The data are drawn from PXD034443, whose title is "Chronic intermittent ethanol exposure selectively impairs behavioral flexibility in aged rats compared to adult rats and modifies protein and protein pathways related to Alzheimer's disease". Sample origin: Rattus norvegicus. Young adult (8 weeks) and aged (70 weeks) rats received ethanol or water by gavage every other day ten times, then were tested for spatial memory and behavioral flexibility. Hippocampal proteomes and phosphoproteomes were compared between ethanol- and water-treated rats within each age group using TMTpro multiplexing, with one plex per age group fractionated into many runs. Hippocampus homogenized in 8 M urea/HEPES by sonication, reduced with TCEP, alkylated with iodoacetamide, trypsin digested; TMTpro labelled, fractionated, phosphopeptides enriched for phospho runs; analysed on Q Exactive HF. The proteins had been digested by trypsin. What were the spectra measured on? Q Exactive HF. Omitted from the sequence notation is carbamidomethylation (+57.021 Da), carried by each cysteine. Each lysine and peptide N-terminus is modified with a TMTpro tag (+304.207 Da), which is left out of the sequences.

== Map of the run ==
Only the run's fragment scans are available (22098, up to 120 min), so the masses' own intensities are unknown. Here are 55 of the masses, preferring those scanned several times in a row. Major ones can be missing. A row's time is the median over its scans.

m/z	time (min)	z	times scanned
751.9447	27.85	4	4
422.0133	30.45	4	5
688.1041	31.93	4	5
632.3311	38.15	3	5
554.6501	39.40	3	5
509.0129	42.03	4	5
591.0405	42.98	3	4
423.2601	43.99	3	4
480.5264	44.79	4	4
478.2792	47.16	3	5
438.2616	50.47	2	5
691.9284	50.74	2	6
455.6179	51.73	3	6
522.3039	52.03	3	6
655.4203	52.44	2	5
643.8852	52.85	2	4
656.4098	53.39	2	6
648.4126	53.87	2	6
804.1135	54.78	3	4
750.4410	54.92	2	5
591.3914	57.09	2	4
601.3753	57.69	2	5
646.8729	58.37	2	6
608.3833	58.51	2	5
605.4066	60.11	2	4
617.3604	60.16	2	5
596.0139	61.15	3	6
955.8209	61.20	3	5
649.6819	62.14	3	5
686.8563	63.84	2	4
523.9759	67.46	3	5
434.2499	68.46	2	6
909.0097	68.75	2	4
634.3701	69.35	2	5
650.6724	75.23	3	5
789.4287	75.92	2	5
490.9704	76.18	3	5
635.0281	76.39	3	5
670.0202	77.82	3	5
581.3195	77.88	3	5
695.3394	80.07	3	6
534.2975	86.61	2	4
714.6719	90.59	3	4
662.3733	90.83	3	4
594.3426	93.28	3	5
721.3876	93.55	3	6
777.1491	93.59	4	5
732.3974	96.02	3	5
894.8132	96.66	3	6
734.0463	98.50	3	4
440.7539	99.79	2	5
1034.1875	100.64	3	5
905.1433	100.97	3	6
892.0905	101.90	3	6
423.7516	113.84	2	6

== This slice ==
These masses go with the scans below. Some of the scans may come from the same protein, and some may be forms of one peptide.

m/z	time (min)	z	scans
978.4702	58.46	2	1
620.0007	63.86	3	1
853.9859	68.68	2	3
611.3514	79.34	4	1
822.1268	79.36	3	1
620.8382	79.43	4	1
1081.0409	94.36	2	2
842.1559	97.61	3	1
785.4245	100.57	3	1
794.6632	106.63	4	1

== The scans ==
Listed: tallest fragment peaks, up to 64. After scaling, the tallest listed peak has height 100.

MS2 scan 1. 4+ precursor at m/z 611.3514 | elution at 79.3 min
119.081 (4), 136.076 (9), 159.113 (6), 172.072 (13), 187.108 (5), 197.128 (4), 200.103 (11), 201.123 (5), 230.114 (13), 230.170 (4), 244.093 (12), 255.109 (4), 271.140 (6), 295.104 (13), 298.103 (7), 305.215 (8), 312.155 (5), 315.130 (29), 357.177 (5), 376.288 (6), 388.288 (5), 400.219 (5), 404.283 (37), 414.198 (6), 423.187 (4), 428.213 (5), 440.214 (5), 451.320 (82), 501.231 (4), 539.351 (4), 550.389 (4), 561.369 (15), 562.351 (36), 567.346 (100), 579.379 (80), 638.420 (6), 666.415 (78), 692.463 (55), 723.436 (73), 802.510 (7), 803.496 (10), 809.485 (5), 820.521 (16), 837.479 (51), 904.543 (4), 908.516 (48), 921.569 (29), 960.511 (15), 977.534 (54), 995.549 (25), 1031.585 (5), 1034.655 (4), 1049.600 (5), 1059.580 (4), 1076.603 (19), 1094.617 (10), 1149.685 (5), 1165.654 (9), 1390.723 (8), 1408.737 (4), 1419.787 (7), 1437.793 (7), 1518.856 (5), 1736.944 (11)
Proposed sequence: VYVGNASVAQDITQLQK
Probability correct: 99%
Source protein: Dual specificity protein phosphatase (Dusp3, A0ABK0LDS2)
Interpreted peaks: {"y1+": 451.320, "y2+": 579.379, "y3+": 692.463, "y4+": 820.521, "y5+": 921.569, "y6+": 1034.655, "y7+": 1149.685, "b1+": 404.283, "b2+": 567.346, "b3+": 666.415, "b4+": 723.436, "b5+": 837.479, "b6+": 908.516, "b7+": 995.549, "b8+": 1094.617, "b9+": 1165.654, "b11+": 1408.737, "y2-H2O+": 561.369, "y2-NH3+": 562.351, "y4-H2O+": 802.510, "y4-NH3+": 803.496, "y5-NH3+": 904.543, "b7-H2O+": 977.534, "b8-H2O+": 1076.603, "b11-H2O+": 1390.723, "a1+": 376.288, "a2+": 539.351, "a3+": 638.420, "a5+": 809.485, "internal-SV-CO": 159.113, "internal-GN": 172.072, "internal-SV": 187.108, "internal-AQ": 200.103, "internal-TQ": 230.114, "internal-QD": 244.093, "internal-VGN": 271.140, "internal-AQD": 315.130, "internal-QDI": 357.177, "internal-VAQD": 414.198, "internal-AQDI": 428.213, "immonium Y": 136.076, "intact tag": 305.215}

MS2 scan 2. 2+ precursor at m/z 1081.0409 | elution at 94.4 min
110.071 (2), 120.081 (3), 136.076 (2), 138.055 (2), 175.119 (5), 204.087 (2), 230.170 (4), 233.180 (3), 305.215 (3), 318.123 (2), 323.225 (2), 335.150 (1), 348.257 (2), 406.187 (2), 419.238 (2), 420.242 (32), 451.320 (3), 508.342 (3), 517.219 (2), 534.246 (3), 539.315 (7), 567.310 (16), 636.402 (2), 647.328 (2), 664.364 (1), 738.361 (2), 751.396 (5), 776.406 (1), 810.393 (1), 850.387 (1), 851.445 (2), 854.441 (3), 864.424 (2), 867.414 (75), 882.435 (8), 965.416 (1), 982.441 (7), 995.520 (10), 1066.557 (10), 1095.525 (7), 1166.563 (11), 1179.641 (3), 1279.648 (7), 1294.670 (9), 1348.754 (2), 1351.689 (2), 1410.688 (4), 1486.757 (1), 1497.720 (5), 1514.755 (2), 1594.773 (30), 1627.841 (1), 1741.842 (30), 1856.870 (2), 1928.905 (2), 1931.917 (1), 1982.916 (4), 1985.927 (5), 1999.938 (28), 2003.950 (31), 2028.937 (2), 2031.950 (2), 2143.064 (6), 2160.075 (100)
Proposed sequence: DFPSMLALDGYIQACR
Probability correct: 99%
Source protein: Claudin 10 (Predicted), isoform CRA_a (Cldn10, A6HUG9)
Interpreted peaks: {"y1+": 175.119, "y2+": 335.150, "y3+": 406.187, "y4+": 534.246, "y5+": 647.328, "y6+": 810.393, "y7+": 867.414, "y8+": 982.441, "y9+": 1095.525, "y10+": 1166.563, "y11+": 1279.648, "y12+": 1410.688, "y13+": 1497.720, "y14+": 1594.773, "y15+": 1741.842, "b1+": 420.242, "b2+": 567.310, "b3+": 664.364, "b4+": 751.396, "b5+": 882.435, "b6+": 995.520, "b7+": 1066.557, "b8+": 1179.641, "b9+": 1294.670, "b10+": 1351.689, "b11+": 1514.755, "b12+": 1627.841, "y2-NH3+": 318.123, "y4-NH3+": 517.219, "y7-NH3+": 850.387, "y8-NH3+": 965.416, "b5-H2O+": 864.424, "a2+": 539.315, "a5+": 854.441, "a11+": 1486.757, "immonium F": 120.081, "immonium Y": 136.076, "intact tag": 305.215}

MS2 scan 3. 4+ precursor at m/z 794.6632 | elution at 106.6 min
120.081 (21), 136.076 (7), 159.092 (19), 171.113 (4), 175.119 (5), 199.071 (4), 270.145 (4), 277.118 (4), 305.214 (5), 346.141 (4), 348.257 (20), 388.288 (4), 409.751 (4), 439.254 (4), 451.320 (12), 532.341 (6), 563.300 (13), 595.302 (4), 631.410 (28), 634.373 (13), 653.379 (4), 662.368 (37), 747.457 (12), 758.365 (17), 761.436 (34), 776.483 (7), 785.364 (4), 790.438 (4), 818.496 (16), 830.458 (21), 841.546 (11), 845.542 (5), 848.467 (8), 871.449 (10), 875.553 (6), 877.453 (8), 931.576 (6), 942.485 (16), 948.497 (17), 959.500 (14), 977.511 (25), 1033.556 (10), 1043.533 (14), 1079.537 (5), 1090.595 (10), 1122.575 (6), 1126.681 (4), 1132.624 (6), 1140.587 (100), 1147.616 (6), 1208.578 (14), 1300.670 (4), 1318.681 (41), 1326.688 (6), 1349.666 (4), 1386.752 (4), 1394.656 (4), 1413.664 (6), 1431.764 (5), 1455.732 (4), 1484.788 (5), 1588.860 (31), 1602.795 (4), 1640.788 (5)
Proposed sequence: EEVVSELGNGIAAFESVPTAIYCFLR
Probability correct: 99%
Source protein: ADP-ribosylhydrolase ARH3 (Adprs, F7FP45)
Interpreted peaks: {"y1+": 175.119, "y4+": 595.302, "y5+": 758.365, "y6+": 871.449, "y7+": 942.485, "y8+": 1043.533, "y9+": 1140.587, "y11+": 1326.688, "y12+": 1455.732, "y13+": 1602.795, "b2+": 563.300, "b3+": 662.368, "b4+": 761.436, "b5+": 848.467, "b6+": 977.511, "b7+": 1090.595, "b8+": 1147.616, "b10+": 1318.681, "b11+": 1431.764, "y9-H2O+": 1122.575, "b5-H2O+": 830.458, "b6-H2O+": 959.500, "b10-H2O+": 1300.670, "b12-H2O+": 1484.788, "a3+": 634.373, "internal-LG": 171.113, "internal-PTA": 270.145, "internal-FE": 277.118, "immonium F": 120.081, "immonium Y": 136.076, "intact tag": 305.214}

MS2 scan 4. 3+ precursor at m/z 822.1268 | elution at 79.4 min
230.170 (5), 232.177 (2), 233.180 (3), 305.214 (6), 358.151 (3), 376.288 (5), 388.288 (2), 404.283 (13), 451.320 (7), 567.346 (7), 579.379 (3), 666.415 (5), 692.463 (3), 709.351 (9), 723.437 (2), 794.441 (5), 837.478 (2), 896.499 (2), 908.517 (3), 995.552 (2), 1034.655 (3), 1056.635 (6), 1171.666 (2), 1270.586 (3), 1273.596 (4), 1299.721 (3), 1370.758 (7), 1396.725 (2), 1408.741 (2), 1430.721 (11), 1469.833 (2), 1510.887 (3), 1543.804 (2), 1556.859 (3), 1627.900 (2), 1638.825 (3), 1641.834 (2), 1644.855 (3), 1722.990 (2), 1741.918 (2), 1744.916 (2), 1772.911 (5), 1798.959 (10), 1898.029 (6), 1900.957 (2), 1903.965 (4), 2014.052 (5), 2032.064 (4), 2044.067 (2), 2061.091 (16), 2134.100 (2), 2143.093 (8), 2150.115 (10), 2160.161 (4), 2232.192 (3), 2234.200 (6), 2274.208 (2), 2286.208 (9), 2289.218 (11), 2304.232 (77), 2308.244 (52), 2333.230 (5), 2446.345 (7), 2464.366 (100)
Compared with scan 1, the neutral mass is about 21.98 Da heavier. Recurring here: that scan's b4+, b5+, b6+, b7+, y1+, y2+, y3+ and y6+. Shifted by that mass: that scan's b11+ to 1430.721, y7+ to 1171.666.
Proposed sequence: VYVGNASVAQDITQLQK and a sodium ion in place of a proton (+21.982 Da), position not fixed by the fragments
Probability correct: 90%
Source protein: Dual specificity protein phosphatase (Dusp3, A0ABK0LDS2)
Interpreted peaks: {"y1+": 451.320, "y2+": 579.379, "y3+": 692.463, "y6+": 1034.655, "y7+": 1171.666, "y8+": 1299.721, "y9+": 1370.758, "y10+": 1469.833, "y11+": 1556.859, "y12+": 1627.900, "y14+": 1798.959, "y15+": 1898.029, "y16+": 2061.091, "b1+": 404.283, "b2+": 567.346, "b3+": 666.415, "b4+": 723.437, "b5+": 837.478, "b6+": 908.517, "b7+": 995.552, "b11+": 1430.721, "b12+": 1543.804, "b13+": 1644.855, "b14+": 1772.911, "b16+": 2014.052, "y16-NH3+": 2044.067, "a1+": 376.288, "a14+": 1744.916, "parent+": 2464.366, "intact tag": 305.214}

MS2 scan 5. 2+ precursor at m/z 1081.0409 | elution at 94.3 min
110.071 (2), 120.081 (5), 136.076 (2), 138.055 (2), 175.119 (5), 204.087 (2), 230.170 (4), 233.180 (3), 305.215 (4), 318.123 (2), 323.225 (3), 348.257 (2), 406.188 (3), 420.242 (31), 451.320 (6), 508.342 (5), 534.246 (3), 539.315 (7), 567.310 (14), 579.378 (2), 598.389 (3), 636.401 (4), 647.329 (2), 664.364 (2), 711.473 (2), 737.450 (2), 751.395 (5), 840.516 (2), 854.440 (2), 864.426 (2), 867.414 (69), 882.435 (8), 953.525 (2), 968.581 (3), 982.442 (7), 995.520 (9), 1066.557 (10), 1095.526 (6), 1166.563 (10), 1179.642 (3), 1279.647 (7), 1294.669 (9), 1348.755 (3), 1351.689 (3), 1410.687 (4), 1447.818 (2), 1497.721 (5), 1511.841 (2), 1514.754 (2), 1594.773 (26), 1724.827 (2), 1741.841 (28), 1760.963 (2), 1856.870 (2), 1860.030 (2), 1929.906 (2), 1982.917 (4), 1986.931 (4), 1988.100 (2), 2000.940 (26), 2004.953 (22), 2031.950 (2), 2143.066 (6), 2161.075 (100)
Same precursor as scan 2 and at about the same time. The peaks in common include scan 2's y8+, y9+, y10+, y11+, y12+, y13+, y14+ and y15+.
Proposed sequence: DFPSMLALDGYIQACR
Probability correct: 99%
Source protein: Claudin 10 (Predicted), isoform CRA_a (Cldn10, A6HUG9)
Interpreted peaks: {"y1+": 175.119, "y3+": 406.188, "y4+": 534.246, "y5+": 647.329, "y7+": 867.414, "y8+": 982.442, "y9+": 1095.526, "y10+": 1166.563, "y11+": 1279.647, "y12+": 1410.687, "y13+": 1497.721, "y14+": 1594.773, "y15+": 1741.841, "b1+": 420.242, "b2+": 567.310, "b3+": 664.364, "b4+": 751.395, "b5+": 882.435, "b6+": 995.520, "b7+": 1066.557, "b8+": 1179.642, "b9+": 1294.669, "b10+": 1351.689, "b11+": 1514.754, "y2-NH3+": 318.123, "y15-NH3+": 1724.827, "b5-H2O+": 864.426, "a2+": 539.315, "a5+": 854.440, "parent+": 2161.075, "immonium F": 120.081, "immonium Y": 136.076, "intact tag": 305.215}

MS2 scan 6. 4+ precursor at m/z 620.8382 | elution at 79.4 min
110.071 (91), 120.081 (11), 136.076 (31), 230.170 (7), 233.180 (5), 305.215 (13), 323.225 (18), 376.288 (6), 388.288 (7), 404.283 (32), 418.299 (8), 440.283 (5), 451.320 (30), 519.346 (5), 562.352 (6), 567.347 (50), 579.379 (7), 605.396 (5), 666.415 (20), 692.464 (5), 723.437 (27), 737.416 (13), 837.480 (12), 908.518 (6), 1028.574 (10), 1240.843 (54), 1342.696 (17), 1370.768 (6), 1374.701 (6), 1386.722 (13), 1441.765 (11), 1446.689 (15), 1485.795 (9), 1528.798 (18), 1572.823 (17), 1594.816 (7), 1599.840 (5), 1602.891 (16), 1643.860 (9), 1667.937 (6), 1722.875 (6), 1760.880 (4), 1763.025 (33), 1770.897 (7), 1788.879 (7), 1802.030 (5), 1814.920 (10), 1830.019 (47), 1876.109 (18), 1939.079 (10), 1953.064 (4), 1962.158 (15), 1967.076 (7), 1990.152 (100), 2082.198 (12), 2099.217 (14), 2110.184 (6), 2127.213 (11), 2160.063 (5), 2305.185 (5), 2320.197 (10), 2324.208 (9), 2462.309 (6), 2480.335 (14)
Relative to scan 1, this peptide measures about 37.95 Da heavier. Recurring here: that scan's b2+, b3+, b4+, b5+, b6+, y1+, y2+ and y3+. Shifted by that mass: that scan's b11+ to 1446.689.
Proposed sequence: VYVGNASVAQDITQLQK, carrying a calcium ion in place of two protons (+37.947 Da) at an undetermined site
Probability correct: 90%
Source protein: Dual specificity protein phosphatase (Dusp3, A0ABK0LDS2)
Interpreted peaks: {"y1+": 451.320, "y2+": 579.379, "y3+": 692.464, "y9+": 1386.722, "y10+": 1485.795, "y11+": 1572.823, "y12+": 1643.860, "y14+": 1814.920, "b1+": 404.283, "b2+": 567.347, "b3+": 666.415, "b4+": 723.437, "b5+": 837.480, "b6+": 908.518, "b11+": 1446.689, "b14+": 1788.879, "y2-NH3+": 562.352, "a1+": 376.288, "a14+": 1760.880, "parent+": 2480.335, "immonium Y": 136.076, "intact tag": 305.215}

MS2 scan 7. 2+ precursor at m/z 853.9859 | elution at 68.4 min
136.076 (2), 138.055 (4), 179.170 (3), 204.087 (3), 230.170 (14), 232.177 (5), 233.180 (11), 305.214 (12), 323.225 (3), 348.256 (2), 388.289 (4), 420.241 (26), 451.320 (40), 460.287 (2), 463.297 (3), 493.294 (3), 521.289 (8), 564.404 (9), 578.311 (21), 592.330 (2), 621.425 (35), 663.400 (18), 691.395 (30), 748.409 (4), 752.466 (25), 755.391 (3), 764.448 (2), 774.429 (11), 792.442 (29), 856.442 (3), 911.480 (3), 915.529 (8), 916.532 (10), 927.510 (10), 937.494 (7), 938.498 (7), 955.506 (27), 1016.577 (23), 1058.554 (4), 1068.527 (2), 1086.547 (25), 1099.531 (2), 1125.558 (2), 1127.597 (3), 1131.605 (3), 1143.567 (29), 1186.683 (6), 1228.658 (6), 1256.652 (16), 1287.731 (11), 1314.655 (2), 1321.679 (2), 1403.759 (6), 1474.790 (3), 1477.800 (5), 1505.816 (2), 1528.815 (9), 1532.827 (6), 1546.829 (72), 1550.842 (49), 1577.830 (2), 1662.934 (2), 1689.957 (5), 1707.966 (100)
Proposed sequence: DTGITYMGIK
Probability correct: 99%
Source protein: Dual specificity protein phosphatase (Dusp3, A0ABK0LDS2)
Interpreted peaks: {"y1+": 451.320, "y2+": 564.404, "y3+": 621.425, "y4+": 752.466, "y5+": 915.529, "y6+": 1016.577, "y8+": 1186.683, "y9+": 1287.731, "b1+": 420.241, "b2+": 521.289, "b3+": 578.311, "b4+": 691.395, "b5+": 792.442, "b6+": 955.506, "b7+": 1086.547, "b8+": 1143.567, "b9+": 1256.652, "b5-H2O+": 774.429, "b6-H2O+": 937.494, "b7-H2O+": 1068.527, "b8-H2O+": 1125.558, "a2+": 493.294, "a4+": 663.400, "a5+": 764.448, "a6+": 927.510, "a7+": 1058.554, "a9+": 1228.658, "immonium Y": 136.076, "intact tag": 305.214, "b6-H2O+ isotope": 938.498}

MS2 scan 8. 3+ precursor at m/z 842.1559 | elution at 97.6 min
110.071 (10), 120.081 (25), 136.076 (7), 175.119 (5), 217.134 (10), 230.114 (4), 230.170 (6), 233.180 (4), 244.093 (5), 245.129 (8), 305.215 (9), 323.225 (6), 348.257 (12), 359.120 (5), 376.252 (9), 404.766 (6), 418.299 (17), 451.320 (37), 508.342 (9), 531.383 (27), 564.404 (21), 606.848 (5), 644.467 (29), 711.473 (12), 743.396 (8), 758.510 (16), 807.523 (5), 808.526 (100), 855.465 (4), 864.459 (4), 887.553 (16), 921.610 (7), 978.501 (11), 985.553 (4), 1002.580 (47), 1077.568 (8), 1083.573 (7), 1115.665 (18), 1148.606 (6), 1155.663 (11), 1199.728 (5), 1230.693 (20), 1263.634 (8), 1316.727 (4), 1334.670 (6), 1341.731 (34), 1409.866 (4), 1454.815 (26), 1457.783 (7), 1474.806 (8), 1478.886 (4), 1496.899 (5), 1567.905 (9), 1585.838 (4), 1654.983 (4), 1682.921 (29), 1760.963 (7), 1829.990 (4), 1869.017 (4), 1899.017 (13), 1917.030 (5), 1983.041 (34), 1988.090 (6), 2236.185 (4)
Proposed sequence: LIINEDLDSGTQIPFIK
Probability correct: 99%
Source protein: ARB2 cotranscriptional regulator A (Arb2a, A0A8I6GH74)
Interpreted peaks: {"y1+": 451.320, "y2+": 564.404, "y3+": 711.473, "y4+": 808.526, "y4++": 404.766, "y5+": 921.610, "b1+": 418.299, "b2+": 531.383, "b3+": 644.467, "b4+": 758.510, "b5+": 887.553, "b6+": 1002.580, "b7+": 1115.665, "b8+": 1230.693, "b6-NH3+": 985.553, "b11-H2O+": 1457.783, "b12-H2O+": 1585.838, "internal-PF-CO": 217.134, "internal-TQ": 230.114, "internal-NE": 244.093, "internal-PF": 245.129, "internal-NED": 359.120, "immonium F": 120.081, "intact tag": 305.215}

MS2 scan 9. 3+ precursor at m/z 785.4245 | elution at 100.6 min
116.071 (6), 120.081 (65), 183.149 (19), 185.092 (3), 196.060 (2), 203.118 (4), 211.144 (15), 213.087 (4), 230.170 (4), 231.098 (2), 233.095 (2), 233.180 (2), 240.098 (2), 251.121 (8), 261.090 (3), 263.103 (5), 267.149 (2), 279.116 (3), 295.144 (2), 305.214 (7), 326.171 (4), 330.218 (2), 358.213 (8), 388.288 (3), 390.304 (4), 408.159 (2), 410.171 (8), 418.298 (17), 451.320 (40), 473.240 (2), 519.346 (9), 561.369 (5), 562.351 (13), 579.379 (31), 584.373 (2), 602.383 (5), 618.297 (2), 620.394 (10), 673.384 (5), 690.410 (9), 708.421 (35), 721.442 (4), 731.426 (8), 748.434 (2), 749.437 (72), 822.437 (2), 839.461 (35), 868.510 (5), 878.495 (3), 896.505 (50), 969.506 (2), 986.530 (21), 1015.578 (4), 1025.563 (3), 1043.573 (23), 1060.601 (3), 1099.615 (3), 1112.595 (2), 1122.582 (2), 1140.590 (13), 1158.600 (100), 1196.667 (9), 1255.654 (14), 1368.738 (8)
Proposed sequence: ITTEFFDPLFMEQK
Probability correct: 99%
Source protein: Claudin 10 (Predicted), isoform CRA_a (Cldn10, A6HUG9)
Interpreted peaks: {"y1+": 451.320, "y2+": 579.379, "y3+": 708.421, "y4+": 839.461, "y5+": 986.530, "y6+": 1099.615, "y7+": 1196.667, "b1+": 418.298, "b2+": 519.346, "b3+": 620.394, "b4+": 749.437, "b5+": 896.505, "b6+": 1043.573, "b7+": 1158.600, "b8+": 1255.654, "b9+": 1368.738, "y2-H2O+": 561.369, "y2-NH3+": 562.351, "y3-H2O+": 690.410, "y4-NH3+": 822.437, "y5-NH3+": 969.506, "b3-H2O+": 602.383, "b4-H2O+": 731.426, "b5-H2O+": 878.495, "b6-H2O+": 1025.563, "b7-H2O+": 1140.590, "a1+": 390.304, "a4+": 721.442, "a5+": 868.510, "a6+": 1015.578, "internal-PL-CO": 183.149, "internal-DP-CO": 185.092, "internal-PL": 211.144, "internal-DP": 213.087, "internal-TE": 231.098, "internal-ME-CO": 233.095, "internal-FM-CO": 251.121, "internal-ME": 261.090, "internal-FD": 263.103, "internal-FF-CO": 267.149, "internal-FM": 279.116, "internal-FF": 295.144, "internal-DPL": 326.171, "internal-PLF": 358.213, "internal-FME": 408.159, "internal-FFD": 410.171, "internal-FDPL": 473.240, "internal-PLFME": 618.297, "immonium F": 120.081, "intact tag": 305.214}

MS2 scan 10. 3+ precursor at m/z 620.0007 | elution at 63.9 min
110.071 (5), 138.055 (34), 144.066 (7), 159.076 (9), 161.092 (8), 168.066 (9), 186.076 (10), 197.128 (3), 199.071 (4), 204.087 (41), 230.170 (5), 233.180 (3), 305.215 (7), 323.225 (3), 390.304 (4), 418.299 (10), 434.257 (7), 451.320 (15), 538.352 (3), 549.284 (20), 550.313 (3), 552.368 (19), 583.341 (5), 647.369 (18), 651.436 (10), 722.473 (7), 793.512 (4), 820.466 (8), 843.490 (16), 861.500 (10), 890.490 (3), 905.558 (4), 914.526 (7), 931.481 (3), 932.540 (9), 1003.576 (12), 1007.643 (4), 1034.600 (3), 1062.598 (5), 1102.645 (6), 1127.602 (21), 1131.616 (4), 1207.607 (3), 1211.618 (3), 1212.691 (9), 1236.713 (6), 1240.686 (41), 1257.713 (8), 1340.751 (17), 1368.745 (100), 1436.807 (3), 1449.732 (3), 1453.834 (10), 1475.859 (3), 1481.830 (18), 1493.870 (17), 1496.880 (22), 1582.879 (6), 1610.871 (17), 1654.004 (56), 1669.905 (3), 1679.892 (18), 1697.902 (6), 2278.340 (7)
Proposed sequence: EDPERPVLQIESAA
Probability correct: 99%
Source protein: Caveolae-associated protein 3 (Cavin3, Q9Z1H9)
Interpreted peaks: {"y2+": 161.092, "b1+": 434.257, "b2+": 549.284, "b5+": 931.481, "b7+": 1127.602, "b8+": 1240.686, "b9+": 1368.745, "b10+": 1481.830, "b11+": 1610.871, "b12+": 1697.902, "b12-H2O+": 1679.892, "a8+": 1212.691, "a9+": 1340.751, "a10+": 1453.834, "a11+": 1582.879, "a12+": 1669.905, "intact tag": 305.215}

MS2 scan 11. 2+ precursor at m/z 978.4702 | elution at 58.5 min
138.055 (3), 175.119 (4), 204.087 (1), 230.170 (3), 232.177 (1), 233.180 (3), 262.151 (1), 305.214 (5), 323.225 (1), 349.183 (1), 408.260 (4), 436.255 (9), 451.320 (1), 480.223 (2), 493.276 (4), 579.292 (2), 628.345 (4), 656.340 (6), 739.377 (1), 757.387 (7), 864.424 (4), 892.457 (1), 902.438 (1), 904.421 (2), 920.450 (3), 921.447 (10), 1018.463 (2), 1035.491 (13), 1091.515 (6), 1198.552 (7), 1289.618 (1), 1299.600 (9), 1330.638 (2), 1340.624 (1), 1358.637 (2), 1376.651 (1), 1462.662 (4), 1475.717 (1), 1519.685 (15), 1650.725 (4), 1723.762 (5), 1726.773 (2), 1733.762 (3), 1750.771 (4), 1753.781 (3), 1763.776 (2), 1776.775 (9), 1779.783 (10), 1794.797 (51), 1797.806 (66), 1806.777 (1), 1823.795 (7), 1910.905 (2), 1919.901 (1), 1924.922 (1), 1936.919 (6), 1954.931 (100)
Proposed sequence: MGYTYNGPTSVMSSR isolated at M+1
Probability correct: 99%
Source protein: Claudin 10 (Predicted), isoform CRA_a (Cldn10, A6HUG9)
Interpreted peaks: {"y1+": 175.119, "y2+": 262.151, "y3+": 349.183, "y4+": 480.223, "y5+": 579.292, "y8+": 864.424, "y9+": 921.447, "y10+": 1035.491, "y11+": 1198.552, "y12+": 1299.600, "y13+": 1462.662, "y14+": 1519.685, "b1+": 436.255, "b2+": 493.276, "b3+": 656.340, "b4+": 757.387, "b5+": 920.450, "b7+": 1091.515, "b9+": 1289.618, "b10+": 1376.651, "b11+": 1475.717, "y9-NH3+": 904.421, "y10-NH3+": 1018.463, "b4-H2O+": 739.377, "b5-H2O+": 902.438, "b10-H2O+": 1358.637, "a1+": 408.260, "a3+": 628.345, "a5+": 892.457, "parent+": 1954.931, "intact tag": 305.214}

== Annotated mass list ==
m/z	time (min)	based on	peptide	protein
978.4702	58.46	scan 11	MGYTYNGPTSVMSSR isolated at M+1	Cldn10
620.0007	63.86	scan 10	EDPERPVLQIESAA	Cavin3
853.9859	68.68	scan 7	DTGITYMGIK	Dusp3
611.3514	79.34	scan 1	VYVGNASVAQDITQLQK	Dusp3
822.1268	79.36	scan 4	VYVGNASVAQDITQLQK with a sodium ion in place of a proton (+21.982 Da) (unlocalised)	Dusp3
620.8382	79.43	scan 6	VYVGNASVAQDITQLQK plus a calcium ion in place of two protons (+37.947 Da), site not determined	Dusp3
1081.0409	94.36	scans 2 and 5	DFPSMLALDGYIQACR	Cldn10
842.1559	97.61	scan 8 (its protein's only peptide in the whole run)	LIINEDLDSGTQIPFIK	Arb2a (rests on one peptide)
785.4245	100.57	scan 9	ITTEFFDPLFMEQK	Cldn10
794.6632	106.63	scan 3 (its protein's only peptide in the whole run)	EEVVSELGNGIAAFESVPTAIYCFLR	Adprs (rests on one peptide)

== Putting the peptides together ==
- Scans 1, 4, 6 and 7: 2 peptides of Dual specificity protein phosphatase (Dusp3, A0ABK0LDS2). These scans cover residues 63-79 and 106-115 of its 212 residues.
- Scans 2, 5, 9 and 11: 3 peptides of Claudin 10 (Predicted), isoform CRA_a (Cldn10, A6HUG9). These scans cover residues 120-135, 197-210 and 247-261 of its 286 residues.